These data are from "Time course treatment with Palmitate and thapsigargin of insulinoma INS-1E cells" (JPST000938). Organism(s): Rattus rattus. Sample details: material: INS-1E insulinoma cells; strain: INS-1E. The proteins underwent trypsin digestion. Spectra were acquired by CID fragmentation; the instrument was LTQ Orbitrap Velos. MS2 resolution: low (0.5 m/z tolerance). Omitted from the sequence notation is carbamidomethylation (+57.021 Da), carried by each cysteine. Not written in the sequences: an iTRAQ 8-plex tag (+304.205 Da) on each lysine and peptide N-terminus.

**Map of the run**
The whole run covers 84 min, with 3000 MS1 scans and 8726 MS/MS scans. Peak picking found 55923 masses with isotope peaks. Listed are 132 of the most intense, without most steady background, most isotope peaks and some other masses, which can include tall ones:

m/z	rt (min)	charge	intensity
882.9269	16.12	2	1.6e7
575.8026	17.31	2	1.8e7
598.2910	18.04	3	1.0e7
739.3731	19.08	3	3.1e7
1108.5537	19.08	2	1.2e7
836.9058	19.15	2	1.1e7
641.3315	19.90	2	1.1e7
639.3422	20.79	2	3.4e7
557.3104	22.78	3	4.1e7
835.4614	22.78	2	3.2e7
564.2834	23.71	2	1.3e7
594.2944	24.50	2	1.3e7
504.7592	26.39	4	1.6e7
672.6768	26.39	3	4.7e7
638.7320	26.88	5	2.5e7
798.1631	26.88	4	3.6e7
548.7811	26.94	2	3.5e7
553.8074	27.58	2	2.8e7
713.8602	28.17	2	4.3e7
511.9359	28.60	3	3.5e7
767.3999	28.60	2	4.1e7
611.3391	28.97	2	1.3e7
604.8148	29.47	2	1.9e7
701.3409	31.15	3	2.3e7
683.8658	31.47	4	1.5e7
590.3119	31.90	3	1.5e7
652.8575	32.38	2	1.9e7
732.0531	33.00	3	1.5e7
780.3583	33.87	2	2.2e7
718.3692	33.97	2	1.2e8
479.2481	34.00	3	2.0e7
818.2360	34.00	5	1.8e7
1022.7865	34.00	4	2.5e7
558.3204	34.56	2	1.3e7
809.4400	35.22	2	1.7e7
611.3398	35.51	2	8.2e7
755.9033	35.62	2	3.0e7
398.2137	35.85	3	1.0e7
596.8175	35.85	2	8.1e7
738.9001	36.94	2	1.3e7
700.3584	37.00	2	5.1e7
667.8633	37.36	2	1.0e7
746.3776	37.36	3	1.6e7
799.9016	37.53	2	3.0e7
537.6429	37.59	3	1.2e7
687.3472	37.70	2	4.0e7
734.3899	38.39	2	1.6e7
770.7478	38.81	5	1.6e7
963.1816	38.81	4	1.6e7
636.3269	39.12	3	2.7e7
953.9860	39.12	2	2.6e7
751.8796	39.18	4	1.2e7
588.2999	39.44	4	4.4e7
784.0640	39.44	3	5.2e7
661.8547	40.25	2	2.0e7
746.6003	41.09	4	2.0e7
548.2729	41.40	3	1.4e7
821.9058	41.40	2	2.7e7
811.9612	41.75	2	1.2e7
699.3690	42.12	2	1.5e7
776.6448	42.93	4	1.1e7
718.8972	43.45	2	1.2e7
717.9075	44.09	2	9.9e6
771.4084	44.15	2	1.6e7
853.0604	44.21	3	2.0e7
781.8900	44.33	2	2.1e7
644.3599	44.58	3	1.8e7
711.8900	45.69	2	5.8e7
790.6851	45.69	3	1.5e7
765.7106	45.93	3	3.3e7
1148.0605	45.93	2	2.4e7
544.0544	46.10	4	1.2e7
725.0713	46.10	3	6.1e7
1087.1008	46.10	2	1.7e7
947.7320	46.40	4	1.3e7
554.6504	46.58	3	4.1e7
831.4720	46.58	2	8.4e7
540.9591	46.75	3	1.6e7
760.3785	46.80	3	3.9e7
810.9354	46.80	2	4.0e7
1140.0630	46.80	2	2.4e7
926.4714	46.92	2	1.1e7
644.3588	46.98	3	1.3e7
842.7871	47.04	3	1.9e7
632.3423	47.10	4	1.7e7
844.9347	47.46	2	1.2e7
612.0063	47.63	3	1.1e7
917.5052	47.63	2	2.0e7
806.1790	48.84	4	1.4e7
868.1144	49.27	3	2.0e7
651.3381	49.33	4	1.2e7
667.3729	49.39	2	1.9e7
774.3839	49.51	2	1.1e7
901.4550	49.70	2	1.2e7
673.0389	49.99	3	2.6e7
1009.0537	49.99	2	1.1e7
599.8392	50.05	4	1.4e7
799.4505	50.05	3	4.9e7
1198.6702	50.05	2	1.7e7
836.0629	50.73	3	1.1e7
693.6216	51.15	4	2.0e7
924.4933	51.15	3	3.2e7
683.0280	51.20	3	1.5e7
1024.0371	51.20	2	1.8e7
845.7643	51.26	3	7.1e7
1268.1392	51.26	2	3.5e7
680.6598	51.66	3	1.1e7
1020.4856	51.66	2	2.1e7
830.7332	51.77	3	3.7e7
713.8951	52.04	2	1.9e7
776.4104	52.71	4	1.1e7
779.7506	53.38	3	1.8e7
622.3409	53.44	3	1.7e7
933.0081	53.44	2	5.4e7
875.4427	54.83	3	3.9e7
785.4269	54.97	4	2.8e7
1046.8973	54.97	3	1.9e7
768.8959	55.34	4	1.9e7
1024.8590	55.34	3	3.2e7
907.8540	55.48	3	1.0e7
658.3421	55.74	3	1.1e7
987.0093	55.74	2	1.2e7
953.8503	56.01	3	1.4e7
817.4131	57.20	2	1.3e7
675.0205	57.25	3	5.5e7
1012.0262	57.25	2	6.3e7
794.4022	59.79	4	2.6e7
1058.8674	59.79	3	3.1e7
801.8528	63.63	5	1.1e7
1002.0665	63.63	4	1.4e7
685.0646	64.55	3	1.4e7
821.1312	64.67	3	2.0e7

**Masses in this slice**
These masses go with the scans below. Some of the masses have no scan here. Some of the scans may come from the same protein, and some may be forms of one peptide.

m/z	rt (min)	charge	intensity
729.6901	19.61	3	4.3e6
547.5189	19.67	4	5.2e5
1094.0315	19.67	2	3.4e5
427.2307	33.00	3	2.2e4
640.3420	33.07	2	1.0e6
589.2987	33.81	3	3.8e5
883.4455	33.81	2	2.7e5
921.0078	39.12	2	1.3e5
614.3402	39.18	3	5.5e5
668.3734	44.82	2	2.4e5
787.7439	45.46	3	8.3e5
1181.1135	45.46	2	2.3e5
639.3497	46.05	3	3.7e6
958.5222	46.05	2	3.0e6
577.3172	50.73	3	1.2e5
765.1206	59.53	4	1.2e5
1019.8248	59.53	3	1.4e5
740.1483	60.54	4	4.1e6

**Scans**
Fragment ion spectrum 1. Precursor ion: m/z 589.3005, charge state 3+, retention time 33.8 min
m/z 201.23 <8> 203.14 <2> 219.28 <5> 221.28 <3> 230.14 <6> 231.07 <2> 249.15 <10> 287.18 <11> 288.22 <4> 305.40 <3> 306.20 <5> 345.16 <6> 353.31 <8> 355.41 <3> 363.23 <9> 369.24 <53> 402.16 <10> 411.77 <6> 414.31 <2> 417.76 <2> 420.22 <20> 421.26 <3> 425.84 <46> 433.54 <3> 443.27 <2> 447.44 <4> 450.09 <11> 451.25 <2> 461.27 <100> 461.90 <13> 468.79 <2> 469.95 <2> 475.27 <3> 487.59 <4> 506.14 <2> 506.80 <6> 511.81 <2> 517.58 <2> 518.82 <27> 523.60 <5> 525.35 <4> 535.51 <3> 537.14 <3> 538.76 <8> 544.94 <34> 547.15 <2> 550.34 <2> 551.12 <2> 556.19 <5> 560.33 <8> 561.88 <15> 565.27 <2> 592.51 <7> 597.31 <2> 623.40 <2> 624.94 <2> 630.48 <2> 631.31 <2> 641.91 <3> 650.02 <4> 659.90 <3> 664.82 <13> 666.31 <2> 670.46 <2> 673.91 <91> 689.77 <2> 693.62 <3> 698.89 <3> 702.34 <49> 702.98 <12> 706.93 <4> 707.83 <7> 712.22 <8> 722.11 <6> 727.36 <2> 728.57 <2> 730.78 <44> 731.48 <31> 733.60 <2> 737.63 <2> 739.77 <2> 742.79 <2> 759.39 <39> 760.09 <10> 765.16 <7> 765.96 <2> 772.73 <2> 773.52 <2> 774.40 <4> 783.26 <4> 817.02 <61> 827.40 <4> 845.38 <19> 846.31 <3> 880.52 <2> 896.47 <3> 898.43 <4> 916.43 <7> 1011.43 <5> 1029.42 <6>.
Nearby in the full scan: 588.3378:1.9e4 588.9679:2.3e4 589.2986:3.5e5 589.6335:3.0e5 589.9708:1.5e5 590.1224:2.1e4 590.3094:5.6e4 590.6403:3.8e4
ID: KLADM(ox)YGGGDD (confidence 0.99)
Source protein: Cadherin-2 (Cdh2, Q9Z1Y3, Rattus norvegicus)
Fragment matches:
mz,ion
249.15,y2+
306.20,y3+
363.23,y4+
420.22,y5+
845.38,y8+
916.43,y9+
1029.42,y10+
369.24,b1++
425.84,b2++
461.27,b3++
518.82,b4++
673.91,b6++
702.34,b7++
730.78,b8++
759.39,b9++
817.02,b10++
345.16,y4-H2O+
402.16,y5-H2O+
664.82,b6-H2O++
421.26,y5+ iso1
846.31,y8+ iso1

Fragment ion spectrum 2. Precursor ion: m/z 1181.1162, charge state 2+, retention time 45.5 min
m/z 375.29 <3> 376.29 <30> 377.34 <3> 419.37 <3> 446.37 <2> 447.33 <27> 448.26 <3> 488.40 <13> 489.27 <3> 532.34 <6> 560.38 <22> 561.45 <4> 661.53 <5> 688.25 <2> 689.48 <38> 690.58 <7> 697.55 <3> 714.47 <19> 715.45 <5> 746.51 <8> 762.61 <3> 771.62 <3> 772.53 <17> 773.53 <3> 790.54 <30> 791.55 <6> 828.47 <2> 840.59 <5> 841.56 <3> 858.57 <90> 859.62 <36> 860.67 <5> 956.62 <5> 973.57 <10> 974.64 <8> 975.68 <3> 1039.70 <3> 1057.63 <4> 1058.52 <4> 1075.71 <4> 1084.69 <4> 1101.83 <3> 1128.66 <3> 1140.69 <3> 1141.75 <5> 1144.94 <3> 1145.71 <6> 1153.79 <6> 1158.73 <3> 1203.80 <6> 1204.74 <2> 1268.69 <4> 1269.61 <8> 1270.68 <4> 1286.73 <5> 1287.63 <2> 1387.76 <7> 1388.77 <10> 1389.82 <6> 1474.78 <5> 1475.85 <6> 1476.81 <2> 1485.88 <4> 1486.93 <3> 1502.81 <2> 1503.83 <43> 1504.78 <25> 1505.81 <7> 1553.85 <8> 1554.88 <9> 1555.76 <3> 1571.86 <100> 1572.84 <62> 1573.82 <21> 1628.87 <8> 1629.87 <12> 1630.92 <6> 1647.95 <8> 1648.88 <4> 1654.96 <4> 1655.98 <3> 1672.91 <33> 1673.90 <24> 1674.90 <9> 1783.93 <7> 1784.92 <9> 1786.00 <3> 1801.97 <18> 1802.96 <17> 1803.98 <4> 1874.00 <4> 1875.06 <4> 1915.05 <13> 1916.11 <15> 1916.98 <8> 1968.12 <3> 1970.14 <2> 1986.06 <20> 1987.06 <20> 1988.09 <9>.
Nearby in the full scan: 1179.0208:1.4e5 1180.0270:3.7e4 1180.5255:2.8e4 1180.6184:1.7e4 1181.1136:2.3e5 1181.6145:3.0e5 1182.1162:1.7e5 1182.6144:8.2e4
ID: AALETPSTQGQDGSPESLIR (confidence 0.99)
Source protein: Cullin-9 (Cul9, A0A0G2K652, Rattus norvegicus)
Fragment matches:
mz,ion
488.40,y4+
714.47,y6+
858.57,y8+
973.57,y9+
1158.73,y11+
1286.73,y12+
1387.76,y13+
1474.78,y14+
1571.86,y15+
1672.91,y16+
1801.97,y17+
1915.05,y18+
1986.06,y19+
376.29,b1+
447.33,b2+
560.38,b3+
689.48,b4+
790.54,b5+
974.64,b7+
1075.71,b8+
1203.80,b9+
1388.77,b11+
1503.83,b12+
1647.95,b14+
1874.00,b16+
697.55,y6-NH3+
840.59,y8-H2O+
1084.69,y10-NH3+
1140.69,y11-H2O+
1268.69,y12-H2O+
1269.61,y12-NH3+
1553.85,y15-H2O+
1554.88,y15-NH3+
1654.96,y16-H2O+
1783.93,y17-H2O+
1784.92,y17-NH3+
1968.12,y19-H2O+
772.53,b5-H2O+
1057.63,b8-H2O+
1485.88,b12-H2O+
1629.87,b14-H2O+
419.37,a2+
661.53,a4+
762.61,a5+
1475.85,a12+
377.34,b1+ iso1
448.26,b2+ iso1
489.27,y4+ iso1
561.45,b3+ iso1
690.58,b4+ iso1
715.45,y6+ iso1
791.55,b5+ iso1
859.62,y8+ iso1
975.68,b7+ iso1
1204.74,b9+ iso1
1270.68,y12-NH3+ iso1
1287.63,y12+ iso1
1389.82,b11+ iso1
1504.78,b12+ iso1
1555.76,y15-NH3+ iso1
1572.84,y15+ iso1
1648.88,b14+ iso1
1655.98,y16-H2O+ iso1
1673.90,y16+ iso1
1786.00,y17-NH3+ iso1
1802.96,y17+ iso1
1875.06,b16+ iso1
1916.11,y18+ iso1
1987.06,y19+ iso1

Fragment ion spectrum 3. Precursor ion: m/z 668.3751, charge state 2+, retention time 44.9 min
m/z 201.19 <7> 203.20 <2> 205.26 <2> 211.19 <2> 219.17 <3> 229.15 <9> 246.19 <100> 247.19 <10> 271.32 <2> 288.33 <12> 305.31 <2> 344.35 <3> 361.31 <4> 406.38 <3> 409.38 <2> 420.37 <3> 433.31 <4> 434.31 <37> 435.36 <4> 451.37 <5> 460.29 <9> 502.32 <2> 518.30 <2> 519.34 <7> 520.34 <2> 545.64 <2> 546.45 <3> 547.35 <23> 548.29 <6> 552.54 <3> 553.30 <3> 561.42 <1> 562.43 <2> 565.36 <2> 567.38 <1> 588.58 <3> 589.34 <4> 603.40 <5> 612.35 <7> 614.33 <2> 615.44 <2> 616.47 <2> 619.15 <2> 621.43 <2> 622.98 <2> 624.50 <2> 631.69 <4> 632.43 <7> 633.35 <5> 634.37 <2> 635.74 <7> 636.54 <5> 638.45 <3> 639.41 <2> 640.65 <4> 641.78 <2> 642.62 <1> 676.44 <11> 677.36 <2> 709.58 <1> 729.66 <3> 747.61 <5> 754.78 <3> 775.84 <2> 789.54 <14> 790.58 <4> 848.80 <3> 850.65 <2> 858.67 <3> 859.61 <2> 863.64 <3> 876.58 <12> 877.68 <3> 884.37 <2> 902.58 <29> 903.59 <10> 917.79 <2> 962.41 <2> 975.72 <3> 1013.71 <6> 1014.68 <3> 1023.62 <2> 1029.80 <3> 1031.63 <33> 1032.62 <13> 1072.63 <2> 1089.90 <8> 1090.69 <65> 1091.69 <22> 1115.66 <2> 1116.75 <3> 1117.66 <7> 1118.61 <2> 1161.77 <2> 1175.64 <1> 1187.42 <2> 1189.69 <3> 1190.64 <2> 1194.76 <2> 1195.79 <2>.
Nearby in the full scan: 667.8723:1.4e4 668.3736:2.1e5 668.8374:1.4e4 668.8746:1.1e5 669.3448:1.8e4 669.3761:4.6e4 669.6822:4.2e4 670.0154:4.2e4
ID: ELLSEVDAR (confidence 0.99)
Source protein: SH2 domain containing 3C (Predicted) (Sh2d3c, A6JU82, Rattus norvegicus)
Fragment matches:
mz,ion
246.19,y2+
361.31,y3+
460.29,y4+
589.34,y5+
676.44,y6+
789.54,y7+
902.58,y8+
434.31,b1+
547.35,b2+
747.61,b4+
876.58,b5+
975.72,b6+
1090.69,b7+
229.15,y2-NH3+
1072.63,b7-H2O+
406.38,a1+
519.34,a2+
632.43,a3+
435.36,b1+ iso1
548.29,b2+ iso1
677.36,y6+ iso1
790.58,y7+ iso1
877.68,b5+ iso1
903.59,y8+ iso1
1091.69,b7+ iso1

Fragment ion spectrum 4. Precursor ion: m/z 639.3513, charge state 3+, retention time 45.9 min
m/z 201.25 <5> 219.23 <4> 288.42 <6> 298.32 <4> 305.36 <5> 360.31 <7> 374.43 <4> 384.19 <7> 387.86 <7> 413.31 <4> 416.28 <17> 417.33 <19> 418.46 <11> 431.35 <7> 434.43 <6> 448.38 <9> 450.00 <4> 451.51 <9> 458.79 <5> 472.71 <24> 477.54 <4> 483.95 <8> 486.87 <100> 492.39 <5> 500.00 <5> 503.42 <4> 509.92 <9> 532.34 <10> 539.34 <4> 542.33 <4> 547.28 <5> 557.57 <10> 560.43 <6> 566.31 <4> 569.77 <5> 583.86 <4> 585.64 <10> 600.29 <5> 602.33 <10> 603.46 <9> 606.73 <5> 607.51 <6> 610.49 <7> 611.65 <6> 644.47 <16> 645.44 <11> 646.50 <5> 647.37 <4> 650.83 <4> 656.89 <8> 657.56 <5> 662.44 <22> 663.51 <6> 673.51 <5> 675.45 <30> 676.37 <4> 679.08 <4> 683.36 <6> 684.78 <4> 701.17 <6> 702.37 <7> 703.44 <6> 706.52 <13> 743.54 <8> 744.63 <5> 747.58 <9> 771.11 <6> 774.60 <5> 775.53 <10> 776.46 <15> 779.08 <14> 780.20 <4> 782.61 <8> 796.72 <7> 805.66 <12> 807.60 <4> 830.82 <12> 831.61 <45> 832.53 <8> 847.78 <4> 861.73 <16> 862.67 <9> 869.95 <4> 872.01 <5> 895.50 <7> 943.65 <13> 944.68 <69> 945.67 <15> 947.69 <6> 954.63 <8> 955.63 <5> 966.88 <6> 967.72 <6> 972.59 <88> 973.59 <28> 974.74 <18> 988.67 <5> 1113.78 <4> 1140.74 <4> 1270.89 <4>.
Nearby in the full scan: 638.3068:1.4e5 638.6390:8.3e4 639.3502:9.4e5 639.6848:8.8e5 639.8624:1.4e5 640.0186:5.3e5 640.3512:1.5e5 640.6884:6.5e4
ID: ELQVGIPVTDEAGQR (confidence 0.99)
Source protein: Sideroflexin-3 (Sfxn3, Q9JHY2, Rattus norvegicus)
Fragment matches:
mz,ion
360.31,y3+
431.35,y4+
560.43,y5+
776.46,y7+
972.59,y9+
486.87,y9++
434.43,b1+
774.60,b4+
831.61,b5+
944.68,b6+
1140.74,b8+
679.08,b10++
743.54,b11++
779.08,b12++
807.60,b13++
413.31,y4-H2O+
542.33,y5-H2O+
675.45,y6+ or b3+
832.53,b5+ iso1
945.67,b6+ iso1
973.59,y9+ iso1

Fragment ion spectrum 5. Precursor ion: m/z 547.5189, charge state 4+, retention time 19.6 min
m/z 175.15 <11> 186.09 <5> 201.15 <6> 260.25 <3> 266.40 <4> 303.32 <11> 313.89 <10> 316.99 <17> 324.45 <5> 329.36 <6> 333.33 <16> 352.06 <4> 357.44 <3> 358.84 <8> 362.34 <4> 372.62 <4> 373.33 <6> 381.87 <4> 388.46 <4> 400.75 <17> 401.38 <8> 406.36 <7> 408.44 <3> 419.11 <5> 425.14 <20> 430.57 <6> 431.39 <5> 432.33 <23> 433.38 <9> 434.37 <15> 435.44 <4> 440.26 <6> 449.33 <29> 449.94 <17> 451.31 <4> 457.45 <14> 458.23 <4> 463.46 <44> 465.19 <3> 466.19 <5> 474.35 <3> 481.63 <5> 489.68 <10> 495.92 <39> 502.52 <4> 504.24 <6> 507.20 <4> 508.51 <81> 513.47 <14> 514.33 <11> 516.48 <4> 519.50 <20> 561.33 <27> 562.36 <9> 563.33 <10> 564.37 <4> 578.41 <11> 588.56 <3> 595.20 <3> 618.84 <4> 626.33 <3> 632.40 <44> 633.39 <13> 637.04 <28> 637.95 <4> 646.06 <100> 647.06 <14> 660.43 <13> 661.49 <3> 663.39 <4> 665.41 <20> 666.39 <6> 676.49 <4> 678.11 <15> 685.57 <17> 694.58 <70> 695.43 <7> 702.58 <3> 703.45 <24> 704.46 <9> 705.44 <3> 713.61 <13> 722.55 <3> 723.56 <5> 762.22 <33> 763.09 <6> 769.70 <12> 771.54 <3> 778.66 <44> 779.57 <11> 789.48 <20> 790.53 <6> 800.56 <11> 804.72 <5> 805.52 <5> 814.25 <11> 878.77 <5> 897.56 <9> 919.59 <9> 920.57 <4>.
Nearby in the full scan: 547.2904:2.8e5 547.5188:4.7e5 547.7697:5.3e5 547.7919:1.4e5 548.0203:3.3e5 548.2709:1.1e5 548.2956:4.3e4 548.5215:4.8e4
ID: TGDSPAGREDPPAAEEQR (confidence 0.99)
Source protein: Proline rich transmembrane protein 1B (Prrt1b, M0RCN8, Rattus norvegicus)
Fragment matches:
mz,ion
175.15,y1+
303.32,y2+
432.33,y3+
561.33,y4+
632.40,y5+
703.45,y6+
800.56,y7+
400.75,y7++
897.56,y8+
449.33,y8++
678.11,y12++
713.61,y13++
762.22,y14++
508.51,y14+++
406.36,b1+
463.46,b2+
578.41,b3+
665.41,b4+
646.06,b10++
694.58,b11++
778.66,b13++
814.25,b14++
637.04,b10-H2O++
685.57,b11-H2O++
769.70,b13-H2O++
433.38,y3+ iso1
562.36,y4+ iso1
633.39,y5+ iso1
666.39,b4+ iso1
704.46,y6+ iso1

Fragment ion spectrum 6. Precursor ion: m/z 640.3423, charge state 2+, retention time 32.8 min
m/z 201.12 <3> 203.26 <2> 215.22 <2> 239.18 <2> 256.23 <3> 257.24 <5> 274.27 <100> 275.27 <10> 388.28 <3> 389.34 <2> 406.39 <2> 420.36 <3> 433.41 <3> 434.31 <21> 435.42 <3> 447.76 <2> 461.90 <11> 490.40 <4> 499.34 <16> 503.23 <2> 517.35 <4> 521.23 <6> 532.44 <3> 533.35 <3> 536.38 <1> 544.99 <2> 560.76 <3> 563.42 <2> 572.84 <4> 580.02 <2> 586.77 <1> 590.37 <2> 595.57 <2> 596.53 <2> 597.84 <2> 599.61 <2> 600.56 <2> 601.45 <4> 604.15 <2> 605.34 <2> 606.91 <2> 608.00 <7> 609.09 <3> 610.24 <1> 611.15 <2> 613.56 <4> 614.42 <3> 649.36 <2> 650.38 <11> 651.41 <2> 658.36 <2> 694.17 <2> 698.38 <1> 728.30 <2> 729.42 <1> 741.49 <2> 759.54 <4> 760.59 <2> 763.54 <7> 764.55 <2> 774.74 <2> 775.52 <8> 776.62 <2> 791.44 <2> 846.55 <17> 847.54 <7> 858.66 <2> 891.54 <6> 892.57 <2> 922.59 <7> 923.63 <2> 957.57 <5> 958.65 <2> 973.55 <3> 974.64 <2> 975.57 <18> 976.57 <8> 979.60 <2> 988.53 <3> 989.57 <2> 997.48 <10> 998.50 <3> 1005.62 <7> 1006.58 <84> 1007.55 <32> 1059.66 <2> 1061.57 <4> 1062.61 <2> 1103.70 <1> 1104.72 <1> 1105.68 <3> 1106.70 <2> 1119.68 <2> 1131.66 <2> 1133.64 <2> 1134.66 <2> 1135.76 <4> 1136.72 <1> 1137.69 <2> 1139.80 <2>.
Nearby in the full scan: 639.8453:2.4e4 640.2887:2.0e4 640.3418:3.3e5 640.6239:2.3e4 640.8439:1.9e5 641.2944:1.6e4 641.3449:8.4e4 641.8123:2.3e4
ID: ESELQDVR (confidence 0.99)
Source protein: GRIP and coiled-coil domain-containing protein 2 (Gcc2, D3ZZL9, Rattus norvegicus)
Fragment matches:
mz,ion
274.27,y2+
517.35,y4+
759.54,y6+
846.55,y7+
434.31,b1+
650.38,b3+
763.54,b4+
891.54,b5+
1006.58,b6+
1105.68,b7+
256.23,y2-H2O+
257.24,y2-NH3+
499.34,y4-H2O+
988.53,b6-H2O+
435.42,b1+ iso1
651.41,b3+ iso1
760.59,y6+ iso1
764.55,b4+ iso1
847.54,y7+ iso1
892.57,b5+ iso1
1007.55,b6+ iso1
1106.70,b7+ iso1

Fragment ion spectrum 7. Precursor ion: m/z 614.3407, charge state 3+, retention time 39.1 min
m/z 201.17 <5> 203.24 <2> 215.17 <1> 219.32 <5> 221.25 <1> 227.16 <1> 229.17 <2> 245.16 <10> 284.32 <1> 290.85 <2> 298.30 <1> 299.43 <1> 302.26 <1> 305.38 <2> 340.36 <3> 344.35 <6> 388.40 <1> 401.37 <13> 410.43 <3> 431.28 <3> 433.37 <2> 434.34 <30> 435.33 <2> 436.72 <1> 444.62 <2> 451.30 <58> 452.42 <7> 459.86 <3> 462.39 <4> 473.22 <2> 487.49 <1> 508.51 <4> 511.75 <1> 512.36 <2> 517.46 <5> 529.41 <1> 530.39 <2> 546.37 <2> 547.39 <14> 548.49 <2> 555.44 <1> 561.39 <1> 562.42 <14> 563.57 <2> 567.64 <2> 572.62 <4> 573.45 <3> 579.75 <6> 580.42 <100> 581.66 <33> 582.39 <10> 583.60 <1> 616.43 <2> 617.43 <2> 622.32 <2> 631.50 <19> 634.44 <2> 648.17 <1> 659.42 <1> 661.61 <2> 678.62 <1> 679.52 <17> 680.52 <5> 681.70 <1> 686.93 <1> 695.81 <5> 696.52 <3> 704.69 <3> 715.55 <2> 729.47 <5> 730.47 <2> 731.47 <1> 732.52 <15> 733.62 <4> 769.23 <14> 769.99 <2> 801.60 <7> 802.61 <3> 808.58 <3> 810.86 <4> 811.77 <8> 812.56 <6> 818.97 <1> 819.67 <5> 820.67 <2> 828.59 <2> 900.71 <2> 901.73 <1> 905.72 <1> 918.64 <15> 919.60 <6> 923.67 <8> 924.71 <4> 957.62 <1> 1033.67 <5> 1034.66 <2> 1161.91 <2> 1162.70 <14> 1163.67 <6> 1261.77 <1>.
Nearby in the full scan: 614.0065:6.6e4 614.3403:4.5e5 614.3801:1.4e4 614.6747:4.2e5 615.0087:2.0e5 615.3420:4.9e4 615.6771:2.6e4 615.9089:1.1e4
ID: EIGQSVDEVEK (confidence 0.99)
Source protein: Spectrin beta chain (Sptbn1, A6JQC5, Rattus norvegicus)
Fragment matches:
mz,ion
451.30,y1+
580.42,y2+
679.52,y3+
340.36,y3++
808.58,y4+
923.67,y5+
462.39,y5++
434.34,b1+
547.39,b2+
732.52,b4+
819.67,b5+
410.43,b5++
918.64,b6+
459.86,b6++
1033.67,b7+
517.46,b7++
1162.70,b8+
631.50,b9++
433.37,y1-H2O+
562.42,y2-H2O+
801.60,b5-H2O+
401.37,b5-H2O++
435.33,b1+ iso1
452.42,y1+ iso1
548.49,b2+ iso1
563.57,y2-H2O+ iso1
680.52,y3+ iso1
733.62,b4+ iso1
802.61,b5-H2O+ iso1
820.67,b5+ iso1
919.60,b6+ iso1
924.71,y5+ iso1
1034.66,b7+ iso1
1163.67,b8+ iso1

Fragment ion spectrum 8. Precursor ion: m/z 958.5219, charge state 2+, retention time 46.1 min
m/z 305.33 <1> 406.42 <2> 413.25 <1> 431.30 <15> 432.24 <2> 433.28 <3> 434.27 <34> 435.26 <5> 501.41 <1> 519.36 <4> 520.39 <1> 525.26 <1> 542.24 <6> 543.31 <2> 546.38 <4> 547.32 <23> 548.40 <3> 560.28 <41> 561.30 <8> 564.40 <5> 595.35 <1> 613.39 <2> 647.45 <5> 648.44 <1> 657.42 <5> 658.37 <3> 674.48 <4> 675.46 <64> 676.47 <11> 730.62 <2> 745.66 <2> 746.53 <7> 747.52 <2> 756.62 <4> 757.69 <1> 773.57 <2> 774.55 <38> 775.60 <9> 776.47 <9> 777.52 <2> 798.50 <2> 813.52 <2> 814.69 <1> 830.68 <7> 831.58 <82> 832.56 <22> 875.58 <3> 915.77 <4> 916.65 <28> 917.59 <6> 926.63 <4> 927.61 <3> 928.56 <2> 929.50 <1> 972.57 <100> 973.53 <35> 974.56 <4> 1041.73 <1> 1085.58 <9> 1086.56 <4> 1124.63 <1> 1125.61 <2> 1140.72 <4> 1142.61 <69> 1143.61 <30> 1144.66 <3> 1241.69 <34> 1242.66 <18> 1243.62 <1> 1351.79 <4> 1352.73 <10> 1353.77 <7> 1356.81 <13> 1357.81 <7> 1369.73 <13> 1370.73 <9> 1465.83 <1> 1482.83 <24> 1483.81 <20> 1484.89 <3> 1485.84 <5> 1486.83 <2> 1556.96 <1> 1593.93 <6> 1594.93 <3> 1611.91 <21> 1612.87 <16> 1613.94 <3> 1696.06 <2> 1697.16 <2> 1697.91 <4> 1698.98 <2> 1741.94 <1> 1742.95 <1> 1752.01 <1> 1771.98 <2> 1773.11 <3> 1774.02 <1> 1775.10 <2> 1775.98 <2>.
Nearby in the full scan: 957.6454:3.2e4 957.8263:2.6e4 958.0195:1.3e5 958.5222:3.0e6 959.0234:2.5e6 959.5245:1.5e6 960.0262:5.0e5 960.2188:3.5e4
The same neutral mass as scan 4, in a different charge state and at about the same time. Recurring here: scan 4's b1+, b4+, b5+, b8+, y4+, y5+ and y9+.
ID: ELQVGIPVTDEAGQR (confidence 0.99)
Source protein: Sideroflexin-3 (Sfxn3, Q9JHY2, Rattus norvegicus)
Fragment matches:
mz,ion
431.30,y4+
560.28,y5+
875.58,y8+
972.57,y9+
1085.58,y10+
1142.61,y11+
1241.69,y12+
1369.73,y13+
1482.83,y14+
434.27,b1+
547.32,b2+
675.46,b3+
774.55,b4+
831.58,b5+
1140.72,b8+
1356.81,b10+
1485.84,b11+
1613.94,b13+
1741.94,b14+
542.24,y5-H2O+
1351.79,y13-H2O+
1352.73,y13-NH3+
756.62,b4-H2O+
813.52,b5-H2O+
926.63,b6-H2O+
519.36,a2+
647.45,a3+
746.53,a4+
916.65,a6+
432.24,y4+ iso1
435.26,b1+ iso1
548.40,b2+ iso1
561.30,y5+ iso1
676.47,b3+ iso1
757.69,b4-H2O+ iso1
775.60,b4+ iso1
814.69,b5-H2O+ iso1
832.56,b5+ iso1
973.53,y9+ iso1
1086.56,y10+ iso1
1143.61,y11+ iso1
1242.66,y12+ iso1
1353.77,y13-NH3+ iso1
1357.81,b10+ iso1
1370.73,y13+ iso1
1483.81,y14+ iso1
1486.83,b11+ iso1
1742.95,b14+ iso1

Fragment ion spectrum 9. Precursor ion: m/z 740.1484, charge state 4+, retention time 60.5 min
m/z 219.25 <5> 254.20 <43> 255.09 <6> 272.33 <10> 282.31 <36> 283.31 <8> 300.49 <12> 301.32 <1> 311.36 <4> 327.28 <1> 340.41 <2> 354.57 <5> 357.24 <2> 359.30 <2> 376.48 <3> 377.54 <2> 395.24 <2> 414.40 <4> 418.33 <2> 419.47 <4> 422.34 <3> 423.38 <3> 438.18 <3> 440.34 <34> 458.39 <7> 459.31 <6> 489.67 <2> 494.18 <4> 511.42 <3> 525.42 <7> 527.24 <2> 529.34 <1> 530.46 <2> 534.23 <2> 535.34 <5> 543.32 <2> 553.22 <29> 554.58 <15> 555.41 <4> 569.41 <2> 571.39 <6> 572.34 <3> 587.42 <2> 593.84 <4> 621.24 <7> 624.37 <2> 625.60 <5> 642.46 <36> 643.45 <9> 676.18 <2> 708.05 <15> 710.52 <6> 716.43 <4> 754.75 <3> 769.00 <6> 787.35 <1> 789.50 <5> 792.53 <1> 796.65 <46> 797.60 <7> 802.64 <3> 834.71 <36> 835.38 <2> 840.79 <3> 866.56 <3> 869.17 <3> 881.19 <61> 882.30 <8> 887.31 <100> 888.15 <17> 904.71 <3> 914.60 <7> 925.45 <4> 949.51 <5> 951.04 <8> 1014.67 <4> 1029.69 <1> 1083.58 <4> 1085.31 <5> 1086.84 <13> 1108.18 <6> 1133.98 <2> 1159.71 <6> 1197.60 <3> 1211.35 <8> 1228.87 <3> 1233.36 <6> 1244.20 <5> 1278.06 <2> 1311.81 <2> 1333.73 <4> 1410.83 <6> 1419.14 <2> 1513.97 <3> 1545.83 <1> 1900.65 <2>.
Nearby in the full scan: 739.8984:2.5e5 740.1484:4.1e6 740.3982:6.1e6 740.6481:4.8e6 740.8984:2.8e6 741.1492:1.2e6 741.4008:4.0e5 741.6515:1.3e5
ID: unidentified

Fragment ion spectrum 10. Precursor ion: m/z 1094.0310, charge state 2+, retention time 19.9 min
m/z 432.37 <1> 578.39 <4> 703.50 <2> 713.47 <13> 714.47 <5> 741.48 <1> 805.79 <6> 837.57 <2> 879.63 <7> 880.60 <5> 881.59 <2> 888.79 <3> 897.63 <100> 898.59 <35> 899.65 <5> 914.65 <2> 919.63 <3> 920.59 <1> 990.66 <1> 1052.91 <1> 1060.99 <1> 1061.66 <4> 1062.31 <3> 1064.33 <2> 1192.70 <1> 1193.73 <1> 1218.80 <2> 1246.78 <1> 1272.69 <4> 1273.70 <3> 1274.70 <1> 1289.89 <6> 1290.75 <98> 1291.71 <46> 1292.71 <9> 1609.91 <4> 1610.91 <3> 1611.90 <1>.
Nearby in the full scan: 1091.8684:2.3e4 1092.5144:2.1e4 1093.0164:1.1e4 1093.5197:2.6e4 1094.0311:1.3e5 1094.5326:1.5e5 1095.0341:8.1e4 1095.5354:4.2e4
The same neutral mass as scan 5, at another charge and at about the same time. The peaks in common include scan 5's b3+, y3+, y6+, y8+ and y13++.
ID: TGDSPAGREDPPAAEEQR (confidence 0.90)
Source protein: Proline rich transmembrane protein 1B (Prrt1b, M0RCN8, Rattus norvegicus)
Fragment matches:
mz,ion
432.37,y3+
703.50,y6+
897.63,y8+
713.47,y13++
578.39,b3+
1290.75,b10+
879.63,y8-H2O+
1272.69,b10-H2O+
898.59,y8+ iso1
1291.71,b10+ iso1

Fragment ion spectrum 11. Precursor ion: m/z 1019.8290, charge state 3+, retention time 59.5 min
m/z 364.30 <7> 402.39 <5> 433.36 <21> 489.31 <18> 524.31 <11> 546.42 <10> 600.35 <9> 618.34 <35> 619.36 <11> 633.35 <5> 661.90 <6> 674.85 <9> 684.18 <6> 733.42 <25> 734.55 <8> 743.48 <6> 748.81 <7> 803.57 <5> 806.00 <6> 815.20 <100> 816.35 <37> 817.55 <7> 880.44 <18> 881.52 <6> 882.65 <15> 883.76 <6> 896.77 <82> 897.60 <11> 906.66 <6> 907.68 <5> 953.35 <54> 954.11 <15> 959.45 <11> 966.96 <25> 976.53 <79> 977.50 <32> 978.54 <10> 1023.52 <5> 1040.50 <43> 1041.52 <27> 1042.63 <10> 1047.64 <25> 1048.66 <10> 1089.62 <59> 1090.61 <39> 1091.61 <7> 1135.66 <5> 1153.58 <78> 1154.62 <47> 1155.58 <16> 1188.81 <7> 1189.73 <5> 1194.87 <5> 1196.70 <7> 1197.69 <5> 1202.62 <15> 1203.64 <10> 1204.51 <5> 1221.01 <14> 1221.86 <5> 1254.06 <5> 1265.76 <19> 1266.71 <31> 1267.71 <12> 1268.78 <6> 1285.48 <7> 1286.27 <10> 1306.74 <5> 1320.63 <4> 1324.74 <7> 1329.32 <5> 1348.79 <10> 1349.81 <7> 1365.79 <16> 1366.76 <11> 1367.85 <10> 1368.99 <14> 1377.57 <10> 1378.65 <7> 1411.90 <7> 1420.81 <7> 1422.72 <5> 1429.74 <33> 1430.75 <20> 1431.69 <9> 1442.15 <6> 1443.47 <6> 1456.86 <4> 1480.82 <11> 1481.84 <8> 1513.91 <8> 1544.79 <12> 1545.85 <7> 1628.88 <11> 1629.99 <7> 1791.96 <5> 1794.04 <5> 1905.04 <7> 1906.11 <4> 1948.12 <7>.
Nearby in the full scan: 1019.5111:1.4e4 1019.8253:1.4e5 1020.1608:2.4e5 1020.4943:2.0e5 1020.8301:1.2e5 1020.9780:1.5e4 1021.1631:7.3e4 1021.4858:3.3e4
ID: QITREDFATFDYILCM(ox)DESNLR (confidence 0.90)
Source protein: Low molecular weight phosphotyrosine protein phosphatase (Acp1, P41498, Rattus norvegicus)
Fragment matches:
mz,ion
489.31,y4+
618.34,y5+
733.42,y6+
880.44,y7+
1040.50,y8+
1153.58,y9+
1266.71,y10+
1429.74,y11+
1544.79,y12+
433.36,b1+
546.42,b2+
803.57,b4+
1047.64,b6+
524.31,b6++
1265.76,b8+
684.18,b9++
1513.91,b10+
1628.88,b11+
815.20,b11++
1791.96,b12+
896.77,b12++
1905.04,b13+
953.35,b13++
1089.62,b15++
1221.01,b17++
600.35,y5-H2O+
1023.52,y8-NH3+
1348.79,b9-H2O+
806.00,b11-H2O++
619.36,y5+ iso1
734.55,y6+ iso1
881.52,y7+ iso1
1041.52,y8+ iso1
1048.66,b6+ iso1
1154.62,y9+ iso1
1267.71,y10+ iso1
1430.75,y11+ iso1
1545.85,y12+ iso1
1629.99,b11+ iso1
1906.11,b13+ iso1

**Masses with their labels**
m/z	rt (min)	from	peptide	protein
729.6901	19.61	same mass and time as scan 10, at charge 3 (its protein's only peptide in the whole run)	TGDSPAGREDPPAAEEQR	Prrt1b (rests on one peptide)
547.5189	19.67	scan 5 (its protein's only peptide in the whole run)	TGDSPAGREDPPAAEEQR	Prrt1b (rests on one peptide)
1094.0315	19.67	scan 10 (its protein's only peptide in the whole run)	TGDSPAGREDPPAAEEQR	Prrt1b (rests on one peptide)
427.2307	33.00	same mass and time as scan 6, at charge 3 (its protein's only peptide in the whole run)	ESELQDVR	Gcc2 (rests on one peptide)
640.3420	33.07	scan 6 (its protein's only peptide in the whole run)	ESELQDVR	Gcc2 (rests on one peptide)
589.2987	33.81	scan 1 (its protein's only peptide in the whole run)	KLADM(ox)YGGGDD	Cdh2 (rests on one peptide)
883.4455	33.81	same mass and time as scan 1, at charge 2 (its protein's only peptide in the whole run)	KLADM(ox)YGGGDD	Cdh2 (rests on one peptide)
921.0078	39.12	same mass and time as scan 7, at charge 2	EIGQSVDEVEK	Sptbn1
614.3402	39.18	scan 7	EIGQSVDEVEK	Sptbn1
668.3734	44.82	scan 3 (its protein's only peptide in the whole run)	ELLSEVDAR	Sh2d3c (rests on one peptide)
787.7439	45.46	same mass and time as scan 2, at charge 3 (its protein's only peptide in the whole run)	AALETPSTQGQDGSPESLIR	Cul9 (rests on one peptide)
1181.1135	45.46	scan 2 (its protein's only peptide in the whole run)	AALETPSTQGQDGSPESLIR	Cul9 (rests on one peptide)
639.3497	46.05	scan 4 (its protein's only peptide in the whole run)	ELQVGIPVTDEAGQR	Sfxn3 (rests on one peptide)
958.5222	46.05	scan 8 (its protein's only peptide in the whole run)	ELQVGIPVTDEAGQR	Sfxn3 (rests on one peptide)
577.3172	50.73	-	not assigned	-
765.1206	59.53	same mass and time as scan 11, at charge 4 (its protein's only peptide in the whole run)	QITREDFATFDYILCM(ox)DESNLR	Acp1 (rests on one peptide)
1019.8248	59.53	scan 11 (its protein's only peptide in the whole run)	QITREDFATFDYILCM(ox)DESNLR	Acp1 (rests on one peptide)
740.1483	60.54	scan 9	not assigned	-